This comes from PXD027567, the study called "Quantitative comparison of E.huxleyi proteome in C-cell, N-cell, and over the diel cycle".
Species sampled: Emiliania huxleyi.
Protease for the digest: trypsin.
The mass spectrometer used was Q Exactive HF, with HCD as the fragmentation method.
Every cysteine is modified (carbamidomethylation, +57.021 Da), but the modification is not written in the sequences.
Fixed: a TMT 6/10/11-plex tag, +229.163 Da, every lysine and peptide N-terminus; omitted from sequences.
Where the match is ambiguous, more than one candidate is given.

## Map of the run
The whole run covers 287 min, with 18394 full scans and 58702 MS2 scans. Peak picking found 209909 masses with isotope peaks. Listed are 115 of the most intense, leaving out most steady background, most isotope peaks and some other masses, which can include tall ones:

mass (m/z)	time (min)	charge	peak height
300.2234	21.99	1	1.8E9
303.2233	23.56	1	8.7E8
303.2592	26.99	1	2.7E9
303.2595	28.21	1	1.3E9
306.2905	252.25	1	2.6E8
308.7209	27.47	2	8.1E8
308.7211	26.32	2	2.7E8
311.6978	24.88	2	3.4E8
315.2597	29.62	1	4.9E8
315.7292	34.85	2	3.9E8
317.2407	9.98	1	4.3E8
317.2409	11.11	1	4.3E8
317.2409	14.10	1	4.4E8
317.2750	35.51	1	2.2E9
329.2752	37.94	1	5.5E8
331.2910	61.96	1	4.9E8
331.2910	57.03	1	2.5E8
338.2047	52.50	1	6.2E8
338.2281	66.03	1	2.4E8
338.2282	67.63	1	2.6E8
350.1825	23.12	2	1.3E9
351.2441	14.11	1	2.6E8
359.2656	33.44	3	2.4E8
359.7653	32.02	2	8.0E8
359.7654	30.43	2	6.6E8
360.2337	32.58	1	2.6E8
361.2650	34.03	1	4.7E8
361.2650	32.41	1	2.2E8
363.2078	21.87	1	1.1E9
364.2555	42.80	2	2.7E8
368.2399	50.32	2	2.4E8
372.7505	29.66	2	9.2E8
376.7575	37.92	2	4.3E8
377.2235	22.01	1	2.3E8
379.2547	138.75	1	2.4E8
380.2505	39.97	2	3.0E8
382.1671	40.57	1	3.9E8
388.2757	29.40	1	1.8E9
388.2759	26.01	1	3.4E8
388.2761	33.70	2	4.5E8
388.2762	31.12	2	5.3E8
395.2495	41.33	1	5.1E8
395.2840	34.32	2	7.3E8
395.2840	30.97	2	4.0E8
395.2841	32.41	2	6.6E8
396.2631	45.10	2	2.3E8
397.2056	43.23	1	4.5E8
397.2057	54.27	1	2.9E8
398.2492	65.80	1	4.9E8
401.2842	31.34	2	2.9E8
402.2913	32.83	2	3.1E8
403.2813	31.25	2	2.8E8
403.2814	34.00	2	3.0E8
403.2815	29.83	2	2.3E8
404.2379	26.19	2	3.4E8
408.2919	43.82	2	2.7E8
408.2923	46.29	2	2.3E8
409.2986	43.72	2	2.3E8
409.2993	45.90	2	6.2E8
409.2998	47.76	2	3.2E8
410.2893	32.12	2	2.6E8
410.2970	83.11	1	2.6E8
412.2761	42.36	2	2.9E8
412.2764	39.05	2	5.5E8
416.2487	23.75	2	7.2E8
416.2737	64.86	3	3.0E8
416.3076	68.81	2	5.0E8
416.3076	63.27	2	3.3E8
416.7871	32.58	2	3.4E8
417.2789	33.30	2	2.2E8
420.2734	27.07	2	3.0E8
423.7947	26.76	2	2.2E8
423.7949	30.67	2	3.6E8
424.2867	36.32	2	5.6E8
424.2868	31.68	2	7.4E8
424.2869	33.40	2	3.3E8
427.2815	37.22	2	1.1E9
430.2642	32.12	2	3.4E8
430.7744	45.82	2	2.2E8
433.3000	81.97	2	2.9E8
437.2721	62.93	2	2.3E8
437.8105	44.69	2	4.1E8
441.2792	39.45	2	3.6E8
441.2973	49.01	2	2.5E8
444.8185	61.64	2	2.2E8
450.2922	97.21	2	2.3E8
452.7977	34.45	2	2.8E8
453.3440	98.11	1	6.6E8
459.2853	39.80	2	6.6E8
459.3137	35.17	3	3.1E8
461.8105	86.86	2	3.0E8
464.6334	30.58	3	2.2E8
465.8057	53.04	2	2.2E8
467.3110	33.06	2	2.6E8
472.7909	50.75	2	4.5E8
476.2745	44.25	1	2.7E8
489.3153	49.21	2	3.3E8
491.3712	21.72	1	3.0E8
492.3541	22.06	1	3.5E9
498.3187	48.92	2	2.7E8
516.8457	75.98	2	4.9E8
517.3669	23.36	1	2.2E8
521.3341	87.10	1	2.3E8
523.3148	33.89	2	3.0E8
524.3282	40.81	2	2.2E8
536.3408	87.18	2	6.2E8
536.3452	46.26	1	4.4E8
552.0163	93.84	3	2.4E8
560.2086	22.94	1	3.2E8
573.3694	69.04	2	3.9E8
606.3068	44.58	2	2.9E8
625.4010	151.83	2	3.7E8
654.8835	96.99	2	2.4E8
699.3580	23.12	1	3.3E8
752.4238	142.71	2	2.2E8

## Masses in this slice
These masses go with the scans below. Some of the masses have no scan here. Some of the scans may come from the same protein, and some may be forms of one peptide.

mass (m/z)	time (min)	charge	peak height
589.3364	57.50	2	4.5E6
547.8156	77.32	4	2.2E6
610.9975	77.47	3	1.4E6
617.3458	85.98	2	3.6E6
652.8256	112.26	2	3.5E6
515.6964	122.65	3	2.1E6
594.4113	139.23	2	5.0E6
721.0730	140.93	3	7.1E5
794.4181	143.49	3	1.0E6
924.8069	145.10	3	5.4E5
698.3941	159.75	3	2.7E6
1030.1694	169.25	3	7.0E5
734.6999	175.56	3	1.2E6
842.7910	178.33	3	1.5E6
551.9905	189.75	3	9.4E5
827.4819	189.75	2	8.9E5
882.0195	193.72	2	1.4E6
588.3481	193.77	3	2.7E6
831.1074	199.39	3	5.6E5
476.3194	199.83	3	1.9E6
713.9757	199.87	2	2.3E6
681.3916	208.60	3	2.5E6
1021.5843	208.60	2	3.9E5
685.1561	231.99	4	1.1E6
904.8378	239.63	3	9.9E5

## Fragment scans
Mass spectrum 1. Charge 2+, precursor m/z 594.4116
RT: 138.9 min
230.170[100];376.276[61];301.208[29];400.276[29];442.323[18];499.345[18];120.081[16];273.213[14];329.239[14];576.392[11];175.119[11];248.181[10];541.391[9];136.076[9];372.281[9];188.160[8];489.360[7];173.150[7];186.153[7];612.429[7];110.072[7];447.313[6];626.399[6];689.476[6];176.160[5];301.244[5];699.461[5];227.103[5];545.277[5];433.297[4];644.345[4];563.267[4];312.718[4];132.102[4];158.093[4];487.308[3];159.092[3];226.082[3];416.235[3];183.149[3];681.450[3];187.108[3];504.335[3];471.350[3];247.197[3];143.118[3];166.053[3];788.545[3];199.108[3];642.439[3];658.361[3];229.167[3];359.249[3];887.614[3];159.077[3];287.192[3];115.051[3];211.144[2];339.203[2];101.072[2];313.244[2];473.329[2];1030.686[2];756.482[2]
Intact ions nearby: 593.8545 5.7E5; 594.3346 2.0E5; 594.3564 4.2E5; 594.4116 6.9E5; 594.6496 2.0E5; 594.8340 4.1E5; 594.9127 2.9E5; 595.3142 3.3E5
Call: AVVISLK
ID confidence: 90%
Runners-up: none found
Source protein: CS domain-containing protein (EMIHUDRAFT_432765, R1BXL9)
Ion assignments:
230.170: whole tag
273.213: a1+
301.208: b1+
359.249: y1-NH3+
372.281: a2+
376.276: y1+
400.276: b2+
471.350: a3+
489.360: y2+
499.345: b3+
576.392: y3+
612.429: b4+
681.450: b5-H2O+
689.476: y4+
699.461: b5+
788.545: y5+
887.614: y6+

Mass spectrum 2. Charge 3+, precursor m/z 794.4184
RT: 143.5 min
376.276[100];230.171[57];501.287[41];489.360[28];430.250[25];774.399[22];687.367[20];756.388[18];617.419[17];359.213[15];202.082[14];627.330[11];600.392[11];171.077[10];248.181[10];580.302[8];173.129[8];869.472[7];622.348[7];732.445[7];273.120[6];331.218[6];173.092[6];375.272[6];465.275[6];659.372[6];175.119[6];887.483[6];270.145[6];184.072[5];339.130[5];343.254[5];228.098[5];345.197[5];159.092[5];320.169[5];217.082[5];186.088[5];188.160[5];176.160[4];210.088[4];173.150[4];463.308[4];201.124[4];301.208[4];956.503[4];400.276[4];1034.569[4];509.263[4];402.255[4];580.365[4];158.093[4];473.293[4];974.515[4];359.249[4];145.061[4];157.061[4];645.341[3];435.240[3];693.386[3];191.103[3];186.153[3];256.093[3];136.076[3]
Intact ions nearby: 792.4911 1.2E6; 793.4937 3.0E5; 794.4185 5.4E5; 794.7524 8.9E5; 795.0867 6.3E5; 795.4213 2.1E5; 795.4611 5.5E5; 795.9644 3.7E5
Call: EAAWSISNATSGGSTDQIK
ID confidence: 99%
Runners-up: none found
Source protein: Importin subunit alpha (EMIHUDRAFT_421349, R1EIB3)
Ion assignments:
145.061: int SG
158.093: int NA-CO
159.092: W immonium
173.092: int AT
173.129: int SI-CO
184.072: int SN-H2O
186.088: int NA
201.124: int SI
202.082: int SN
217.082: int TD
230.171: whole tag
273.120: int SNA
331.218: a1+
359.213: b1+
359.249: y1-NH3+
376.276: y1+
402.255: a2+
430.250: b2+
473.293: a3+
489.360: y2+
501.287: b3+
600.392: y3-NH3+
617.419: y3+
659.372: a4+
687.367: b4+
732.445: y4+
756.388: b5-H2O+
774.399: b5+
869.472: b6-H2O+
887.483: b6+
956.503: b7-H2O+
974.515: b7+
1034.569: y8+

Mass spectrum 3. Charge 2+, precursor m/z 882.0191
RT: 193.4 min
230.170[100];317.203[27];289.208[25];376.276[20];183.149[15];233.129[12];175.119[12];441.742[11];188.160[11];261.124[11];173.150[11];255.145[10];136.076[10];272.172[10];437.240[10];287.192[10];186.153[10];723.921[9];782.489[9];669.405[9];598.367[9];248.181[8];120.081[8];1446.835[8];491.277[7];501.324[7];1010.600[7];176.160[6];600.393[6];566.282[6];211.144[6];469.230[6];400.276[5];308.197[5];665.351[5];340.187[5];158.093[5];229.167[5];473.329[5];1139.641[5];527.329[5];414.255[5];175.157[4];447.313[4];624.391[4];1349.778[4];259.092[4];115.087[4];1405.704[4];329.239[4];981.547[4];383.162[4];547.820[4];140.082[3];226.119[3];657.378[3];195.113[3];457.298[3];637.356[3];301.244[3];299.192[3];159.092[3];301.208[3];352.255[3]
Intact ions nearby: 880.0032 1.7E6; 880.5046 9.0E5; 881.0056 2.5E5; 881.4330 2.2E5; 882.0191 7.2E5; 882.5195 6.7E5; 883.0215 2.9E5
Call: SPPIEEVIAAGVVPR
ID confidence: 99%
Runners-up: none found
Source protein: Importin subunit alpha (EMIHUDRAFT_421349, R1EIB3)
Ion assignments:
158.093: y1-NH3+
175.119: y1+
230.170: whole tag
255.145: y2-NH3+
272.172: y2+
289.208: a1+
308.197: int PPI
317.203: b1+
340.187: int PIE
414.255: b2+
437.240: int PPIE
469.230: int PIEE
527.329: y5+
566.282: int PPIEE
598.367: y6+
624.391: b4+
665.351: int PPIEEV
669.405: y7+
723.921: y14++
782.489: y8+
981.547: b7+
1010.600: y10+
1139.641: y11+
1349.778: y13+
1446.835: y14+

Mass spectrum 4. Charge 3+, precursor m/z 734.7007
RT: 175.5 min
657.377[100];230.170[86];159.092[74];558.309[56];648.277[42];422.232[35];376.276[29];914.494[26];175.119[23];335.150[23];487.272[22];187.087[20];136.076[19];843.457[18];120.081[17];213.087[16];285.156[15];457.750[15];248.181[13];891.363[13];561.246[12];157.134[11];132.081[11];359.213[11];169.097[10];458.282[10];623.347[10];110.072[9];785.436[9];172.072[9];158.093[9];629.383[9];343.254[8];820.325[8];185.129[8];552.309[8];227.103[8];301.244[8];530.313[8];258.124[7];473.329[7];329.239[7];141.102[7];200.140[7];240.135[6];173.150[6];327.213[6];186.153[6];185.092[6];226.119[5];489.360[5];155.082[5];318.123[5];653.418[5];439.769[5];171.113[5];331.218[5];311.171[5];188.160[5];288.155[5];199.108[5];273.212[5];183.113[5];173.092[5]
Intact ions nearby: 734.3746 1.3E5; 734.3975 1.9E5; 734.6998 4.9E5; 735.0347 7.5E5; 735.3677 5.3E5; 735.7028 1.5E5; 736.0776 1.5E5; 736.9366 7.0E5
Call: EQAVWALGNIAGDSPECR
ID confidence: 99%
Runners-up: none found
Source protein: Importin subunit alpha (EMIHUDRAFT_421349, R1EIB3)
Ion assignments:
157.134: int AL-CO
158.093: y1-NH3+
159.092: W immonium
171.113: int AV
172.072: int GN
175.119: y1+
185.092: int SP
185.129: int AL
199.108: int PE-CO
227.103: int PE
230.170: whole tag
258.124: int WA
285.156: int LGN
318.123: y2-NH3+
331.218: a1+
335.150: y2+
359.213: b1+
487.272: b2+
530.313: a3+
558.309: b3+
561.246: y4+
629.383: a4+
648.277: y5+
657.377: b4+
820.325: y7+
843.457: b5+
891.363: y8+
914.494: b6+

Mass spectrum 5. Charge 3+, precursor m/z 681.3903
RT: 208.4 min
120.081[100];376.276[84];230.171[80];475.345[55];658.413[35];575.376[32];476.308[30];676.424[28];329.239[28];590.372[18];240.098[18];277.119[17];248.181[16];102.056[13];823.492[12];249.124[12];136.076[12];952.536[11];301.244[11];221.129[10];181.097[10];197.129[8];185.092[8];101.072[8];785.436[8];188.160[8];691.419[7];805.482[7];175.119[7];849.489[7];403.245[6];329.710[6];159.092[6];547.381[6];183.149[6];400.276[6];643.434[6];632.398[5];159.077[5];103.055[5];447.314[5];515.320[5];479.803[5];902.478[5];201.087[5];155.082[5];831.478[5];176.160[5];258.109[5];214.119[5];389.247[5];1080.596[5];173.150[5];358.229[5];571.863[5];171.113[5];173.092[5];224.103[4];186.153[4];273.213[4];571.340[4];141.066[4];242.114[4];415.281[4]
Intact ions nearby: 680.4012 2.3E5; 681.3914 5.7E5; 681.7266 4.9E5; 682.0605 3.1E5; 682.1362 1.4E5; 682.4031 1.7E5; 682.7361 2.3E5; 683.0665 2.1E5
Call: VFVTFEQLGTTDVK
ID confidence: 99%
Runners-up: none found
Source protein: CS domain-containing protein (EMIHUDRAFT_432765, R1BXL9)
Ion assignments:
101.072: Q immonium
102.056: E immonium
120.081: F immonium
141.066: int GT-H2O
159.077: int GT
171.113: int LG
221.129: int TF-CO
230.171: whole tag
240.098: int EQ-H2O
249.124: int TF
258.109: int EQ
277.119: int FE
301.244: a1+
329.239: b1+
376.276: y1+
475.345: y2+
476.308: b2+
547.381: a3+
575.376: b3+
590.372: y3+
658.413: b4-H2O+
676.424: b4+
691.419: y4+
805.482: b5-H2O+
823.492: b5+
831.478: y6-H2O+
849.489: y6+
952.536: b6+
1080.596: b7+

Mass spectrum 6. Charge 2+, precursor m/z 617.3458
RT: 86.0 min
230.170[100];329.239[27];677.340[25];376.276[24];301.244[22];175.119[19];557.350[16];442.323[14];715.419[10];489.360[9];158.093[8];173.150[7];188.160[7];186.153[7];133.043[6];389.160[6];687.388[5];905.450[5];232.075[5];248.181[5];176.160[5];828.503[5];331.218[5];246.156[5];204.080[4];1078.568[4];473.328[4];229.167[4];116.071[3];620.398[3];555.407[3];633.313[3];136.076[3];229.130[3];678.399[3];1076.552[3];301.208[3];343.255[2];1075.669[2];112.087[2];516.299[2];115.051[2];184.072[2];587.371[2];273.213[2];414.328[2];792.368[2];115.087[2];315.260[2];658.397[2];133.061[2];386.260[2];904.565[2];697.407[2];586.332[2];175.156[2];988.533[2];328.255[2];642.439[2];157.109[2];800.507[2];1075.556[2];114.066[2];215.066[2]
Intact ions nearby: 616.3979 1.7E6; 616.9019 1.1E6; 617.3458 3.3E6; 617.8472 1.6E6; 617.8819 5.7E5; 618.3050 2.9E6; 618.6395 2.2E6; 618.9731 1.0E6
Call: VLDTGICAR
ID confidence: 99%
Runners-up: none found
Source protein: Importin subunit alpha (EMIHUDRAFT_421349, R1EIB3)
Ion assignments:
112.087: R-NH3 immonium
133.043: C(cam) immonium
157.109: y1-H2O+
158.093: y1-NH3+
175.119: y1+
229.130: y2-NH3+
230.170: whole tag
246.156: y2+
301.244: a1+
329.239: b1+
389.160: y3-NH3+
414.328: a2+
442.323: b2+
557.350: b3+
658.397: b4+
677.340: y6+
697.407: b5-H2O+
715.419: b5+
792.368: y7+
800.507: a6+
828.503: b6+
905.450: y8+
988.533: b7+

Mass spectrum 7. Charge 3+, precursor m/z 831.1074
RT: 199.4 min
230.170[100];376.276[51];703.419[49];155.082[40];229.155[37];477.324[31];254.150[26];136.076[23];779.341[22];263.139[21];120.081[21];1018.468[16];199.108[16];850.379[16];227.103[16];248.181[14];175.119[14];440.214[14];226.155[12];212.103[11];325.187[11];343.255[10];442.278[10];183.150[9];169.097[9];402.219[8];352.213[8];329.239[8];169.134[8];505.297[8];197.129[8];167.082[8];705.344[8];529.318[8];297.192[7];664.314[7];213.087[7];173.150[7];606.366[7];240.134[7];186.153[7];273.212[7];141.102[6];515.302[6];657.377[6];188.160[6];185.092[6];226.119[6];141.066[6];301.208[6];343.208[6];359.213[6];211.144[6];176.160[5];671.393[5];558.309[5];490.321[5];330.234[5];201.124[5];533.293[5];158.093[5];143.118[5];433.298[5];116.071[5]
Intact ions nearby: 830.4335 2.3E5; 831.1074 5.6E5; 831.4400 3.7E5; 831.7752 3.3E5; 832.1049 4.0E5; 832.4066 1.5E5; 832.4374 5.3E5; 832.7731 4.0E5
Call: GDFDDAVSLPGVADSLPETK
ID confidence: 90%
Runners-up: none found
Source protein: Vacuolar protein sorting-associated protein 29 (VPS29, R1CGN5)
Ion assignments:
120.081: F immonium
230.170: whole tag
254.150: int PGV
325.187: int PGVA
343.208: y4-H2O++
352.213: y4++
376.276: y1+
402.219: b2+
440.214: int PGVAD
477.324: y2+
606.366: y3+
664.314: b4+
703.419: y4+
779.341: b5+
850.379: b6+
1018.468: b8-H2O+

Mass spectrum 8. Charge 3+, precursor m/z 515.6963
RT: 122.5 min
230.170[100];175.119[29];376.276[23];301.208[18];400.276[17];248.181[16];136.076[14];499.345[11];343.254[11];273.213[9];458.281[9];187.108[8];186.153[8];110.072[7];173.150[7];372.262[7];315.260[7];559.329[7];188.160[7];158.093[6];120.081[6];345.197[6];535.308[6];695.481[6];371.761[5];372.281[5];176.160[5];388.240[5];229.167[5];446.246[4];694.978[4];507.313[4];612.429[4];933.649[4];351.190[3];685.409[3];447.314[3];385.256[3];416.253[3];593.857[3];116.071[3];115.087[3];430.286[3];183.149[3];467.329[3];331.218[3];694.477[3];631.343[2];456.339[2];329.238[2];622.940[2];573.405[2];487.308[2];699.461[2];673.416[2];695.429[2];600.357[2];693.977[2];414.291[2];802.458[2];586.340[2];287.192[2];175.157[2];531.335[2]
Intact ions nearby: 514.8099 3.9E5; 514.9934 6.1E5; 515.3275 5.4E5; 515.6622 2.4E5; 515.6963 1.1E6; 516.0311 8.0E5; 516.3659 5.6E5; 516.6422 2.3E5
Relative to scan 1, this peptide measures about 357.26 Da heavier. Shared peaks include scan 1's b1+, b2+, b3+, b4+, b5+ and y1+. Moved by the same mass: scan 1's y3+ to 933.649 (y4+ here).
Call: AVVISLKK
ID confidence: 99%
Runners-up: none found
Source protein: CS domain-containing protein (EMIHUDRAFT_432765, R1BXL9)
Ion assignments:
230.170: whole tag
273.213: a1+
301.208: b1+
372.281: a2+
376.276: y1+
400.276: b2+
467.329: y4++
499.345: b3+
573.405: y6++
612.429: b4+
622.940: y7++
699.461: b5+
933.649: y4+

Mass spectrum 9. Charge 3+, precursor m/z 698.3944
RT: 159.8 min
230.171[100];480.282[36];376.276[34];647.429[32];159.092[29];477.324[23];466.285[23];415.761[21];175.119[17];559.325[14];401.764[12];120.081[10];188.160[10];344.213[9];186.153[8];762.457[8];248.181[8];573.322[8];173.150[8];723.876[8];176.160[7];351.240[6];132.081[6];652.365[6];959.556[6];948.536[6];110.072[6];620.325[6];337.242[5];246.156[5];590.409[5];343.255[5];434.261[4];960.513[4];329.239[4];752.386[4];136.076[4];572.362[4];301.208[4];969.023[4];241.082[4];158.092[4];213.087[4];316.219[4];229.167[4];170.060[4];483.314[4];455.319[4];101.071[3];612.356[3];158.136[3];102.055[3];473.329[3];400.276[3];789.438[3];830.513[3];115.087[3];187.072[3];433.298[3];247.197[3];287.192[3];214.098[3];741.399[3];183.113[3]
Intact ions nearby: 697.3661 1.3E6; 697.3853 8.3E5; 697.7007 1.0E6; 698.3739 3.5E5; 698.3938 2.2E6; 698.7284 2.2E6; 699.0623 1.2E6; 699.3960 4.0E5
Call: NKEEWWDGLTK
ID confidence: 99%
Runners-up: none found
Source protein: CS domain-containing protein (EMIHUDRAFT_432765, R1BXL9)
Ion assignments:
102.055: E immonium
159.092: W immonium
230.171: whole tag
287.192: y3-NH3++
316.219: a1+
344.213: b1+
351.240: b2++
376.276: y1+
415.761: b3++
477.324: y2+
480.282: b4++
573.322: b5++
590.409: y3+
647.429: y4+
723.876: b7++
752.386: b8++
762.457: y5+
830.513: b3+
948.536: y6+
959.556: b4+

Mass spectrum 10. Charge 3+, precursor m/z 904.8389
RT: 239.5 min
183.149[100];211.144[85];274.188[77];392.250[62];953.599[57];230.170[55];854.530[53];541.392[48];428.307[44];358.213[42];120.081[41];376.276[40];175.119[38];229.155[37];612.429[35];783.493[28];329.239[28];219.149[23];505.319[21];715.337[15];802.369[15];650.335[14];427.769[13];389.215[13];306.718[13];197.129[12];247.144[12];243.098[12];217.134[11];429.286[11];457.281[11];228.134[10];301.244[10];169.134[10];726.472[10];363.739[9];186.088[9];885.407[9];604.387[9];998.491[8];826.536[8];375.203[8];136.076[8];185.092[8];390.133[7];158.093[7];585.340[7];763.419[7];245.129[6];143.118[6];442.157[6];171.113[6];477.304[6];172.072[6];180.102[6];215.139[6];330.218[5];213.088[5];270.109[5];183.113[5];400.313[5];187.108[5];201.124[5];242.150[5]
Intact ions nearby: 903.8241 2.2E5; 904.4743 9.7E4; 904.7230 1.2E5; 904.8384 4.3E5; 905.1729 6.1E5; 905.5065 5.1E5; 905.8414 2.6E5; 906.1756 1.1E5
Call: VVIANGAVPIFVQLLM[Oxidation]SPNDDVR
ID confidence: 99%
Runners-up: none found
Source protein: Importin subunit alpha (EMIHUDRAFT_421349, R1EIB3)
Ion assignments:
120.081: F immonium
143.118: int AV-CO
158.093: y1-NH3+
169.134: int VP-CO
171.113: int AV
172.072: int NG
175.119: y1+
183.149: int PI-CO
185.092: int SP
186.088: int AN
197.129: int VP
211.144: int PI
219.149: int FV-CO
228.134: int VQ
230.170: whole tag
242.150: int QL
247.144: int FV
274.188: y2+
301.244: a1+
329.239: b1+
358.213: int PIF
375.203: int FVQ
389.215: y3+
400.313: a2+
428.307: b2+
442.157: int PNDD
457.281: int VPIF
541.392: b3+
585.340: int PIFVQ
612.429: b4+
715.337: y6+
726.472: b5+
783.493: b6+
802.369: y7+
826.536: a7+
854.530: b7+
885.407: y8-CH4SO+
953.599: b8+
998.491: y9-CH4SO+

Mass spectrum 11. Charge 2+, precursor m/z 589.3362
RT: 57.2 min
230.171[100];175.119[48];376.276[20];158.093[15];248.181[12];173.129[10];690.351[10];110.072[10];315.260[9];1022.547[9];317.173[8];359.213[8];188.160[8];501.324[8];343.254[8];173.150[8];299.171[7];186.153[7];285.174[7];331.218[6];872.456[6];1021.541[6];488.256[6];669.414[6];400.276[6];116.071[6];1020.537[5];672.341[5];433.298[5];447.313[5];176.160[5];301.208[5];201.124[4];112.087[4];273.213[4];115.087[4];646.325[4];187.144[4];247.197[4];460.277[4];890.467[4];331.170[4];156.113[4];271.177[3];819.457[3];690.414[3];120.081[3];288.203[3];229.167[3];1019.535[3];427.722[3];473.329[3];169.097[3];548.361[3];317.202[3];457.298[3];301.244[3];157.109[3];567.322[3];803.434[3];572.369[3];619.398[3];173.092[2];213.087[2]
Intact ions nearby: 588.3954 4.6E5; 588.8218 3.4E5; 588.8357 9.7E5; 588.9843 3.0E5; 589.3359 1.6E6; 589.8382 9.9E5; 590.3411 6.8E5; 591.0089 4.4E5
Call: EETTISIR
ID confidence: 80%
Runners-up: none found
Source protein: Importin subunit alpha (EMIHUDRAFT_421349, R1EIB3), if the peptide is right
Ion assignments:
112.087: R-NH3 immonium
157.109: y1-H2O+
158.093: y1-NH3+
175.119: y1+
230.171: whole tag
271.177: y2-NH3+
288.203: y2+
331.218: a1+
359.213: b1+
488.256: b2+
672.341: b4-H2O+
690.351: b4+
690.414: y6+
803.434: b5+
819.457: y7+
872.456: b6-H2O+
890.467: b6+

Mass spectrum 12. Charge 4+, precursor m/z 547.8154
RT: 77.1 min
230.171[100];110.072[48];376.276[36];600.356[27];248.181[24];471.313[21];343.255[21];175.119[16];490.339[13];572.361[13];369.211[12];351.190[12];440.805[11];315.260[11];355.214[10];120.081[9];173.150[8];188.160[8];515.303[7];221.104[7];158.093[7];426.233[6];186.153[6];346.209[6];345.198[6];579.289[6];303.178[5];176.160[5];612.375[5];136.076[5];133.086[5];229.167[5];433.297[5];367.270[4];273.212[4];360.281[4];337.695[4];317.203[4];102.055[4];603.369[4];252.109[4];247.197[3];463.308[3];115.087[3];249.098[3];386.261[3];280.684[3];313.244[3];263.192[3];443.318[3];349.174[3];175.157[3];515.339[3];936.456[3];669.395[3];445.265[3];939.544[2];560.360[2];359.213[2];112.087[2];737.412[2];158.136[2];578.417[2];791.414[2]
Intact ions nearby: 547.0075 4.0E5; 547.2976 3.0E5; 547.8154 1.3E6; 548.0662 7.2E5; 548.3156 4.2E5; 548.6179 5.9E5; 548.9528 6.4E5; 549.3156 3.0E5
Call: LQEHNNEDVFKK
ID confidence: 99%
Runners-up: none found
Source protein: Importin subunit alpha (EMIHUDRAFT_421349, R1EIB3)
Ion assignments:
102.055: E immonium
110.072: H immonium
120.081: F immonium
230.171: whole tag
252.109: int HN
315.260: a1+
343.255: b1+
367.270: y2++
369.211: b4++
376.276: y1+
426.233: b5++
440.805: y3++
443.318: a2+
471.313: b2+
490.339: y4++
572.361: a3+
600.356: b3+
603.369: y6-H2O++
612.375: y6++
669.395: y7++
737.412: b4+

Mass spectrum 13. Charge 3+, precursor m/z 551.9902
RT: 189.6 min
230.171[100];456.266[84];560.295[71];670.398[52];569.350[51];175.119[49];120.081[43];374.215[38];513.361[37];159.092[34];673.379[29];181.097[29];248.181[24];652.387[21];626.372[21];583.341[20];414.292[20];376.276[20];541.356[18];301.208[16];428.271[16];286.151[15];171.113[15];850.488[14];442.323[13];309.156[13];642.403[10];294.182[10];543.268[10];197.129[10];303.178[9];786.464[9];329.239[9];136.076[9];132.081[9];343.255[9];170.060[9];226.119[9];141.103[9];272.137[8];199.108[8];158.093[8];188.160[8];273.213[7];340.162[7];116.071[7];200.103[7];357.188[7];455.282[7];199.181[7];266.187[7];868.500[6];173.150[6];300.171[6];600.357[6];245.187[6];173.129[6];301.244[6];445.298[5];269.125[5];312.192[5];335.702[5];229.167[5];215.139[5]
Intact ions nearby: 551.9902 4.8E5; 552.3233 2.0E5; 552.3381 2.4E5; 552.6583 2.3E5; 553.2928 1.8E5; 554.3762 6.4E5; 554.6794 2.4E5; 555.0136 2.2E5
Call: PELTPTLIWAQR
ID confidence: 99%
Runners-up: none found
Source protein: CS domain-containing protein (EMIHUDRAFT_432765, R1BXL9)
Ion assignments:
158.093: y1-NH3+
159.092: W immonium
171.113: int TP-CO
175.119: y1+
181.097: int TP-H2O
197.129: int LT-H2O
199.108: int TP
200.103: int AQ
215.139: int LT
230.171: whole tag
272.137: y4-NH3++
286.151: y2-NH3+
294.182: int LTP-H2O
300.171: int IW
303.178: y2+
312.192: int LTP
357.188: y3-NH3+
374.215: y3+
428.271: a2+
456.266: b2+
541.356: a3+
543.268: y4-NH3+
560.295: y4+
569.350: b3+
642.403: a4+
652.387: b4-H2O+
670.398: b4+
673.379: y5+
786.464: y6+
850.488: b6-H2O+
868.500: b6+

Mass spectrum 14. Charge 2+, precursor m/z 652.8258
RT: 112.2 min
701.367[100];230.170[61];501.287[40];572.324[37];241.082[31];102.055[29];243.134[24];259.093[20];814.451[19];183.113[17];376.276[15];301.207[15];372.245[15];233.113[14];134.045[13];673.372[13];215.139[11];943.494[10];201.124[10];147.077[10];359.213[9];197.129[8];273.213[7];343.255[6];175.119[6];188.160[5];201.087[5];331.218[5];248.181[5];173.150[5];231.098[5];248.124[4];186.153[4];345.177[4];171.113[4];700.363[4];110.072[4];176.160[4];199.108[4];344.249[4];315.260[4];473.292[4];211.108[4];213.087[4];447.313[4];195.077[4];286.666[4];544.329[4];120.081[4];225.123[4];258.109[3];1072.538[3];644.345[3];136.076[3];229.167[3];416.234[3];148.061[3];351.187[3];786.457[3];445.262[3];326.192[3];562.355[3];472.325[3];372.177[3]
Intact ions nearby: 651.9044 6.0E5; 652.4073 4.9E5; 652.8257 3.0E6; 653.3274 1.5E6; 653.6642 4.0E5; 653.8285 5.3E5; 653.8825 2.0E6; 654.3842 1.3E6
Call: AAEAELEEVD
ID confidence: 99%
Runners-up: none found
Source protein: CS domain-containing protein (EMIHUDRAFT_432765, R1BXL9)
Ion assignments:
102.055: E immonium
134.045: y1+
201.087: int AE
215.139: int EL-CO
225.123: int EL-H2O
230.170: whole tag
231.098: int EE-CO
233.113: y2+
241.082: int EE-H2O
243.134: int EL
259.093: int EE
273.213: a1+
301.207: b1+
344.249: a2+
372.177: int ELE
372.245: b2+
473.292: a3+
501.287: b3+
544.329: a4+
572.324: b4+
673.372: a5+
701.367: b5+
786.457: a6+
814.451: b6+
943.494: b7+
1072.538: b8+

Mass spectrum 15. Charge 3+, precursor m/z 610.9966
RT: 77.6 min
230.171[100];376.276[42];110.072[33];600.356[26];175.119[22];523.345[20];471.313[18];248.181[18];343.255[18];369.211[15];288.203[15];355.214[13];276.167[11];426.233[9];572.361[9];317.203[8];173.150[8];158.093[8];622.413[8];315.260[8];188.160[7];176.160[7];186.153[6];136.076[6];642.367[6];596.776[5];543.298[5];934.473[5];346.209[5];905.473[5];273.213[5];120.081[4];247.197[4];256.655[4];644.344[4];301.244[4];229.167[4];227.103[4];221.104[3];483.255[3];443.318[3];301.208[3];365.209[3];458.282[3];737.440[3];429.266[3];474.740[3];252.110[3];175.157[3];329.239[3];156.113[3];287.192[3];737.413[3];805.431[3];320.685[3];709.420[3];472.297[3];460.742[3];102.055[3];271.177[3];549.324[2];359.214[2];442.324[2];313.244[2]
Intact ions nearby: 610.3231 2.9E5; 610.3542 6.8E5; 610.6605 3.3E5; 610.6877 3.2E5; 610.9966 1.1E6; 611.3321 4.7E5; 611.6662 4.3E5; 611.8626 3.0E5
Against scan 12, the neutral mass is about 357.26 Da lighter. Shared peaks include that scan's b1+, b2+, b3+, b4+, b4++, b5++ and y1+.
Call: LQEHNNEDVFK
ID confidence: 99%
Runners-up: none found
Source protein: Importin subunit alpha (EMIHUDRAFT_421349, R1EIB3)
Ion assignments:
102.055: E immonium
110.072: H immonium
120.081: F immonium
230.171: whole tag
252.110: int HN
315.260: a1+
343.255: b1+
369.211: b4++
376.276: y1+
426.233: b5++
443.318: a2+
471.313: b2+
474.740: b6-NH3++
483.255: b6++
523.345: y2+
572.361: a3+
596.776: b8-NH3++
600.356: b3+
622.413: y3+
709.420: a4+
737.413: b4+
737.440: y4+

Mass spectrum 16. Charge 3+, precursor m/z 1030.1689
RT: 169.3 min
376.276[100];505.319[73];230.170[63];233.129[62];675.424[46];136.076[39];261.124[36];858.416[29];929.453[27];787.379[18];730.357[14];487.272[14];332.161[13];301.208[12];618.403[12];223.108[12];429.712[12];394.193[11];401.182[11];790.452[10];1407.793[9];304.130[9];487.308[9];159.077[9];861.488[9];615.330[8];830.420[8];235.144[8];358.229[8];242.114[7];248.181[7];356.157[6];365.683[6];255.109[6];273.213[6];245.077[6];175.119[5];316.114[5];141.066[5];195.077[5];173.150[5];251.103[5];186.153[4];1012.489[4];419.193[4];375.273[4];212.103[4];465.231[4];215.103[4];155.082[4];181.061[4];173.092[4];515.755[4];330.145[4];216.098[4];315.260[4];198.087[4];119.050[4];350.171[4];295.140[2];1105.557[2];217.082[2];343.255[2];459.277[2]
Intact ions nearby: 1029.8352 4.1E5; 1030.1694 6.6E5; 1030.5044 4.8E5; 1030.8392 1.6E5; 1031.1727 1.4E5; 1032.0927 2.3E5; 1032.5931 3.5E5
Call: AGEQDGAATGTNPYASYVDEADGLEK isolated at M+1
ID confidence: 99%
Runners-up: none found
Source protein: Importin subunit alpha (EMIHUDRAFT_421349, R1EIB3)
Ion assignments:
136.076: Y immonium
141.066: int TG-H2O
155.082: int AT-H2O
159.077: int TG
173.092: int AT
198.087: int TN-H2O
212.103: int NP
215.103: int VD
216.098: int TN
217.082: int DE-CO
223.108: int SY-CO
230.170: whole tag
233.129: int PY-CO
245.077: int DE
251.103: int SY
261.124: int PY
273.213: a1+
301.208: b1+
316.114: int DEA
332.161: int PYA
350.171: int SYV
358.229: b2+
376.276: y1+
419.193: int PYAS
459.277: a3+
487.272: b3+
487.308: y2-H2O+
505.319: y2+
615.330: b4+
618.403: y3+
675.424: y4+
730.357: b5+
787.379: b6+
790.452: y5+
830.420: a7+
858.416: b7+
861.488: y6+
929.453: b8+
1012.489: b9-H2O+
1105.557: y8+

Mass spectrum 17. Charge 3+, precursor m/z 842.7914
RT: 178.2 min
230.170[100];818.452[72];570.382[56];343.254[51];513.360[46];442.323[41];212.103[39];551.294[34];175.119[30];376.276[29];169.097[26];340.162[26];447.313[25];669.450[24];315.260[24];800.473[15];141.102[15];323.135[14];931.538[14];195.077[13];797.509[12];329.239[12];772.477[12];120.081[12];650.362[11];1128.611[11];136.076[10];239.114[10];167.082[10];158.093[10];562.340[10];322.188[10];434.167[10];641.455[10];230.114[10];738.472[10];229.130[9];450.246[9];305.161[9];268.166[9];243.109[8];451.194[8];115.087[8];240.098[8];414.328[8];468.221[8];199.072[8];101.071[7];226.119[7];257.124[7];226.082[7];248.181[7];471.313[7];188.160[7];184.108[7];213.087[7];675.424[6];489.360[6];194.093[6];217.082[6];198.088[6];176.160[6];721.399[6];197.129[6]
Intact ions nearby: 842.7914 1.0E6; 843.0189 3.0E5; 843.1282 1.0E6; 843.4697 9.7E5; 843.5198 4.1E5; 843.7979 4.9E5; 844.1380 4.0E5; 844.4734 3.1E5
Call: LVAGVQSEDPNQQLPAVTQFR
ID confidence: 99%
Runners-up: none found
Source protein: Importin subunit alpha (EMIHUDRAFT_421349, R1EIB3)
Ion assignments:
101.071: Q immonium
120.081: F immonium
141.102: int PA-CO
158.093: y1-NH3+
169.097: int PA
175.119: y1+
184.108: int PN-CO
199.072: int SE-H2O
212.103: int PN
213.087: int DP
217.082: int SE
229.130: int QQ-CO
230.114: int TQ
230.170: whole tag
243.109: int NQ
257.124: int QQ
268.166: int PAV
305.161: y2-NH3+
315.260: a1+
322.188: y2+
340.162: int PNQ
343.254: b1+
414.328: a2+
442.323: b2+
450.246: y3+
468.221: int PNQQ
513.360: b3+
551.294: y4+
570.382: b4+
641.455: a5+
650.362: y5+
669.450: b5+
721.399: y6+
797.509: b6+
818.452: y7+
931.538: y8+
1128.611: b9+

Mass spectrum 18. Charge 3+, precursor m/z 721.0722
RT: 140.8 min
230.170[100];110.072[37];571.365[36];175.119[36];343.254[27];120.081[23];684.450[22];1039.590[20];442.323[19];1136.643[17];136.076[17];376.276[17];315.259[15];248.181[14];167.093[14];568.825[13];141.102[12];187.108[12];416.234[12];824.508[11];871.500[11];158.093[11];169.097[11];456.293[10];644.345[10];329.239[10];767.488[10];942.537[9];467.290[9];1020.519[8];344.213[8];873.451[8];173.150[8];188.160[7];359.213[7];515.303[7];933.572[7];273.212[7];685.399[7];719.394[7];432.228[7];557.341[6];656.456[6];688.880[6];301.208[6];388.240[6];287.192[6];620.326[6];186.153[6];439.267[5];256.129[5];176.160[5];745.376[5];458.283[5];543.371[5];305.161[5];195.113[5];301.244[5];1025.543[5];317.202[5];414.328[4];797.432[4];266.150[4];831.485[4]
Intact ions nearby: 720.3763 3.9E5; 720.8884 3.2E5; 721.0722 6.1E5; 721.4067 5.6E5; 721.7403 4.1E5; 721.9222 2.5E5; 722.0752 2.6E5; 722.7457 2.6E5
Call: IVELM[Oxidation]GHPPASVQTPALR
ID confidence: 99%
Runners-up: none found
Source protein: Importin subunit alpha (EMIHUDRAFT_421349, R1EIB3)
Ion assignments:
110.072: H immonium
141.102: int PA-CO
158.093: y1-NH3+
169.097: int PA
175.119: y1+
187.108: int SV
195.113: int PP
230.170: whole tag
256.129: int PAS
266.150: int PPA
315.259: a1+
343.254: b1+
414.328: a2+
439.267: y4-NH3+
442.323: b2+
456.293: y4+
543.371: a3+
557.341: y5+
568.825: y11++
571.365: b3+
656.456: a4+
684.450: b4+
685.399: y6+
767.488: b5-CH4SO+
824.508: b6-CH4SO+
831.485: b5+
871.500: y8+
942.537: y9+
1039.590: y10+
1136.643: y11+

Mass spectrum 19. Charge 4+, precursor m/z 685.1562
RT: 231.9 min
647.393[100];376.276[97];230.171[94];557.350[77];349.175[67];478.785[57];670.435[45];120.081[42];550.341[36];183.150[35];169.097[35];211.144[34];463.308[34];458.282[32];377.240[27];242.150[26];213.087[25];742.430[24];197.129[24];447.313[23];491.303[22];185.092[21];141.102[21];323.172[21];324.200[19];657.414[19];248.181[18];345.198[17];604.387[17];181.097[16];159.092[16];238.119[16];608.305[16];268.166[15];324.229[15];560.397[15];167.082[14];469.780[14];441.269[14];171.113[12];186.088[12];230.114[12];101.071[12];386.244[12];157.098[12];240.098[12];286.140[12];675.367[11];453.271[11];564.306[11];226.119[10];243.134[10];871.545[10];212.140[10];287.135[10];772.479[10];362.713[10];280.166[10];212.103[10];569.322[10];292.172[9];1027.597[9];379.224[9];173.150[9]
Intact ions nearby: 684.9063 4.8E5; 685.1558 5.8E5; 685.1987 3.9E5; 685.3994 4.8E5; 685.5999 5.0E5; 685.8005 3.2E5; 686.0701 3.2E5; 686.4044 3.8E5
Call: DLVLTQGALQPLLEQLQPSSK isolated at M+1
ID confidence: 90%
Runners-up: none found
Source protein: Importin subunit alpha (EMIHUDRAFT_421349, R1EIB3)
Ion assignments:
101.071: Q immonium
230.171: whole tag
242.150: int GAL
287.135: int TQG
324.200: y4++
324.229: int PLL
345.198: b1+
376.276: y1+
379.224: y5-H2O++
453.271: int PLLE
458.282: b2+
463.308: y2+
550.341: y3+
557.350: b3+
647.393: y4+
670.435: b4+
1027.597: b8+

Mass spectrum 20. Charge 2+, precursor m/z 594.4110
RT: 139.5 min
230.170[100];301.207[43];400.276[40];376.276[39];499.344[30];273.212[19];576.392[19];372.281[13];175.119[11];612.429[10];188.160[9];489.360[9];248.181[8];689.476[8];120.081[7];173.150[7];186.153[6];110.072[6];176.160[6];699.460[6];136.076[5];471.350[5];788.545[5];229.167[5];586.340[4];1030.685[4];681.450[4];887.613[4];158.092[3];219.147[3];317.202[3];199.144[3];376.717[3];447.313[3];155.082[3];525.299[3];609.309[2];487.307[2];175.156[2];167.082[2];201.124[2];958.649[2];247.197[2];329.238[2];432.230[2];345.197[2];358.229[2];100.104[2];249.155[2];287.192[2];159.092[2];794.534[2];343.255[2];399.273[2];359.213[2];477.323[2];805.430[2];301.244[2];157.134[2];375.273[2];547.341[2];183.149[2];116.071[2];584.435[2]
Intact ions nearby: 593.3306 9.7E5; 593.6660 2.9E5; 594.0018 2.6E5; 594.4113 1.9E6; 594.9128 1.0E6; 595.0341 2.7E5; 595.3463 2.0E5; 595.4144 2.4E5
The same precursor as scan 1. The peaks in common include scan 1's b4+, b5+, y1+, y2+, y3+, y4+, y5+ and y6+.
Call: AVVISLK
ID confidence: 90%
Runners-up: none found
Source protein: CS domain-containing protein (EMIHUDRAFT_432765, R1BXL9)
Ion assignments:
199.144: int VV
201.124: int IS
230.170: whole tag
273.212: a1+
301.207: b1+
372.281: a2+
376.276: y1+
400.276: b2+
471.350: a3+
489.360: y2+
499.344: b3+
576.392: y3+
584.435: a4+
612.429: b4+
681.450: b5-H2O+
689.476: y4+
699.460: b5+
788.545: y5+
794.534: b6-H2O+
887.613: y6+

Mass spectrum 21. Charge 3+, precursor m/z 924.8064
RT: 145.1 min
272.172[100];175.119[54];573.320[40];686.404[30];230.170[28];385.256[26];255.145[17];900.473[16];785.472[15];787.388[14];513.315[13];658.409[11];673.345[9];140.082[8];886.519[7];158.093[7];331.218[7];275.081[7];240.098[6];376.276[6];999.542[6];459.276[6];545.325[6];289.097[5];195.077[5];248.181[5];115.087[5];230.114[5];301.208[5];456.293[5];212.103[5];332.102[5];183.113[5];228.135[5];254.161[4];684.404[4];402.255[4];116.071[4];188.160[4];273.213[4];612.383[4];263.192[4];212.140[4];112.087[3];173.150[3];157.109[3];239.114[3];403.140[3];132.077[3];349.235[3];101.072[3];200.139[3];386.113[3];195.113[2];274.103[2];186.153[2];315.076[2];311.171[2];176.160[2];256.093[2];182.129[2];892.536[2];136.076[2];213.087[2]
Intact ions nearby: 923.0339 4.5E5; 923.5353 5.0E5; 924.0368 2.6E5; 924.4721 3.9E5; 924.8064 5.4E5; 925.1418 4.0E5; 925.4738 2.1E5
Call: TAGNIVTGDDNQTQQVINCGALPR isolated at M+1
ID confidence: 99%
Runners-up: none found
Source protein: Importin subunit alpha (EMIHUDRAFT_421349, R1EIB3)
Ion assignments:
101.072: Q immonium
112.087: R-NH3 immonium
157.109: y1-H2O+
158.093: y1-NH3+
175.119: y1+
200.139: int NI-CO
212.103: int QT-H2O
228.135: int NI
230.114: int QT
230.170: whole tag
254.161: y2-H2O+
255.145: y2-NH3+
256.093: int TGD-H2O
272.172: y2+
274.103: int TGD
275.081: int NC
289.097: int CGA
331.218: b1+
332.102: int NCG
385.256: y3+
402.255: b2+
403.140: int NCGA
456.293: y4+
459.276: b3+
513.315: y5+
545.325: a4+
573.320: b4+
658.409: a5+
673.345: y6+
686.404: b5+
785.472: b6+
787.388: y7+
886.519: b7+
900.473: y8+
999.542: y9+

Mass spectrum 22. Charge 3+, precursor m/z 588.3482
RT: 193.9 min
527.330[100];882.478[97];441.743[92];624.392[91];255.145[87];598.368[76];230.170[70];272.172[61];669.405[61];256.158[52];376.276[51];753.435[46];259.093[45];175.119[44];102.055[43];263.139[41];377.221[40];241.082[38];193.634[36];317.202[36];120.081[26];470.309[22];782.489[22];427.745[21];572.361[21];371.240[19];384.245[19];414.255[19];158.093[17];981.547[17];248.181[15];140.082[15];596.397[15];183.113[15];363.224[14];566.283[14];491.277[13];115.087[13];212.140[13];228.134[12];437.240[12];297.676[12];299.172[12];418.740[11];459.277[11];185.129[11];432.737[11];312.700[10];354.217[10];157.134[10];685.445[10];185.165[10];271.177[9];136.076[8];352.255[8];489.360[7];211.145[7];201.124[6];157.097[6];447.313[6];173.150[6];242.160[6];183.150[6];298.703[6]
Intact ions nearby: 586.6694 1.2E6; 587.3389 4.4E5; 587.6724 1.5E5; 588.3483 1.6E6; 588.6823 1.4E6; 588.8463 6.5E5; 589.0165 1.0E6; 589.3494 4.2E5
Same neutral mass as scan 3, at another charge and at about the same time. Recurring here: scan 3's b4+, b7+, y1+, y2+, y5+, y6+, y7+ and y8+.
Call: SPPIEEVIAAGVVPR
ID confidence: 99%
Runners-up: none found
Source protein: Importin subunit alpha (EMIHUDRAFT_421349, R1EIB3)
Ion assignments:
102.055: E immonium
157.097: int GV
157.134: int IA-CO
158.093: y1-NH3+
175.119: y1+
183.150: int PI-CO
185.129: int IA
211.145: int PI
228.134: int AGV
230.170: whole tag
241.082: int EE-H2O
255.145: y2-NH3+
259.093: int EE
272.172: y2+
299.172: int AAGV
317.202: b1+
354.217: y3-NH3+
371.240: y3+
414.255: b2+
437.240: int PPIE
470.309: y4+
527.330: y5+
566.283: int PPIEE
596.397: a4+
598.368: y6+
624.392: b4+
669.405: y7+
753.435: b5+
782.489: y8+
882.478: b6+
981.547: b7+

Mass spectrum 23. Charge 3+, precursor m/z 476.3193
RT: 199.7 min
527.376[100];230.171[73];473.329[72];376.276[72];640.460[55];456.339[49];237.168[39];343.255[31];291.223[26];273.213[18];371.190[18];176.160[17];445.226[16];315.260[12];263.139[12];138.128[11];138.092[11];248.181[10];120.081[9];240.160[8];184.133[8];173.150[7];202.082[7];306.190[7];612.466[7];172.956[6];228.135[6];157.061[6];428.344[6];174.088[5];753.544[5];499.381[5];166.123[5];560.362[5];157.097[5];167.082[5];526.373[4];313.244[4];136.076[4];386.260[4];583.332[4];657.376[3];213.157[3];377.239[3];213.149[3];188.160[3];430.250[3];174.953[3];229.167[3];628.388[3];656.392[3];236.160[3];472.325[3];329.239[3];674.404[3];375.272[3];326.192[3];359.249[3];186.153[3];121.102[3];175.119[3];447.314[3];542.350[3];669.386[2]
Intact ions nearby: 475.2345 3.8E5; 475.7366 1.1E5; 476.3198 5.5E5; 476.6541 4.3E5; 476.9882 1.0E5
Call: LLALLNSPK
ID confidence: 99%
Runners-up: none found
Source protein: Importin subunit alpha (EMIHUDRAFT_421349, R1EIB3)
Ion assignments:
174.088: int NS-CO
202.082: int NS
228.135: int LN
230.171: whole tag
237.168: y2++
315.260: a1+
343.255: b1+
359.249: y1-NH3+
376.276: y1+
428.344: a2+
456.339: b2+
473.329: y2+
499.381: a3+
527.376: b3+
542.350: y3-H2O+
560.362: y3+
612.466: a4+
640.460: b4+
656.392: y4-H2O+
657.376: y4-NH3+
674.404: y4+
753.544: b5+

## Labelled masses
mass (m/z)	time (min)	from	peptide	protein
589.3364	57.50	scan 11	EETTISIR (uncertain)	Importin subunit alpha (R1EIB3), if the peptide is right
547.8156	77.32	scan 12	LQEHNNEDVFKK	Importin subunit alpha (R1EIB3)
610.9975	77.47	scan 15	LQEHNNEDVFK	Importin subunit alpha (R1EIB3)
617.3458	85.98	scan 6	VLDTGICAR	Importin subunit alpha (R1EIB3)
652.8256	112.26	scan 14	AAEAELEEVD	CS domain-containing protein (R1BXL9)
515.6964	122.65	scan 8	AVVISLKK	CS domain-containing protein (R1BXL9)
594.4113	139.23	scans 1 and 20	AVVISLK	CS domain-containing protein (R1BXL9)
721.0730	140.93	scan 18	IVELM[Oxidation]GHPPASVQTPALR	Importin subunit alpha (R1EIB3)
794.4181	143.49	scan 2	EAAWSISNATSGGSTDQIK	Importin subunit alpha (R1EIB3)
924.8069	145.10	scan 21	TAGNIVTGDDNQTQQVINCGALPR isolated at M+1	Importin subunit alpha (R1EIB3)
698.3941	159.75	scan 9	NKEEWWDGLTK	CS domain-containing protein (R1BXL9)
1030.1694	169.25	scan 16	AGEQDGAATGTNPYASYVDEADGLEK isolated at M+1	Importin subunit alpha (R1EIB3)
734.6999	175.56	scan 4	EQAVWALGNIAGDSPECR	Importin subunit alpha (R1EIB3)
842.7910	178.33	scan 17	LVAGVQSEDPNQQLPAVTQFR	Importin subunit alpha (R1EIB3)
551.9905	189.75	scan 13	PELTPTLIWAQR	CS domain-containing protein (R1BXL9)
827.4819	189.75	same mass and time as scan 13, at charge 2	PELTPTLIWAQR	CS domain-containing protein (R1BXL9)
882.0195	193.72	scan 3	SPPIEEVIAAGVVPR	Importin subunit alpha (R1EIB3)
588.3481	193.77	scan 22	SPPIEEVIAAGVVPR	Importin subunit alpha (R1EIB3)
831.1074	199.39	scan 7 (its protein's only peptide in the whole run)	GDFDDAVSLPGVADSLPETK	VPS29 (rests on one peptide)
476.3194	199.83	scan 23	LLALLNSPK	Importin subunit alpha (R1EIB3)
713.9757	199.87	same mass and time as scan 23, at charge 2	LLALLNSPK	Importin subunit alpha (R1EIB3)
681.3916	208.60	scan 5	VFVTFEQLGTTDVK	CS domain-containing protein (R1BXL9)
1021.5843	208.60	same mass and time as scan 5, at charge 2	VFVTFEQLGTTDVK	CS domain-containing protein (R1BXL9)
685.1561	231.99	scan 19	DLVLTQGALQPLLEQLQPSSK isolated at M+1	Importin subunit alpha (R1EIB3)
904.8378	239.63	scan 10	VVIANGAVPIFVQLLM[Oxidation]SPNDDVR	Importin subunit alpha (R1EIB3)

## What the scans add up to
- Scans 1, 5, 8, 9, 13, 14 and 20: 6 peptides of CS domain-containing protein (EMIHUDRAFT_432765, R1BXL9). These scans cover residues 2-13, 17-30, 75-93 and 210-219 of its 219 residues.
- Scans 2, 3, 4, 6, 10, 12, 15, 16, 17, 18, 19, 21, 22 and 23: 13 peptides of Importin subunit alpha (EMIHUDRAFT_421349, R1EIB3). These scans cover residues 77-97, 105-119, 153-214, 280-339, 387-405, 441-466 and 470-481 of its 533 residues. Scan 11 may belong here too.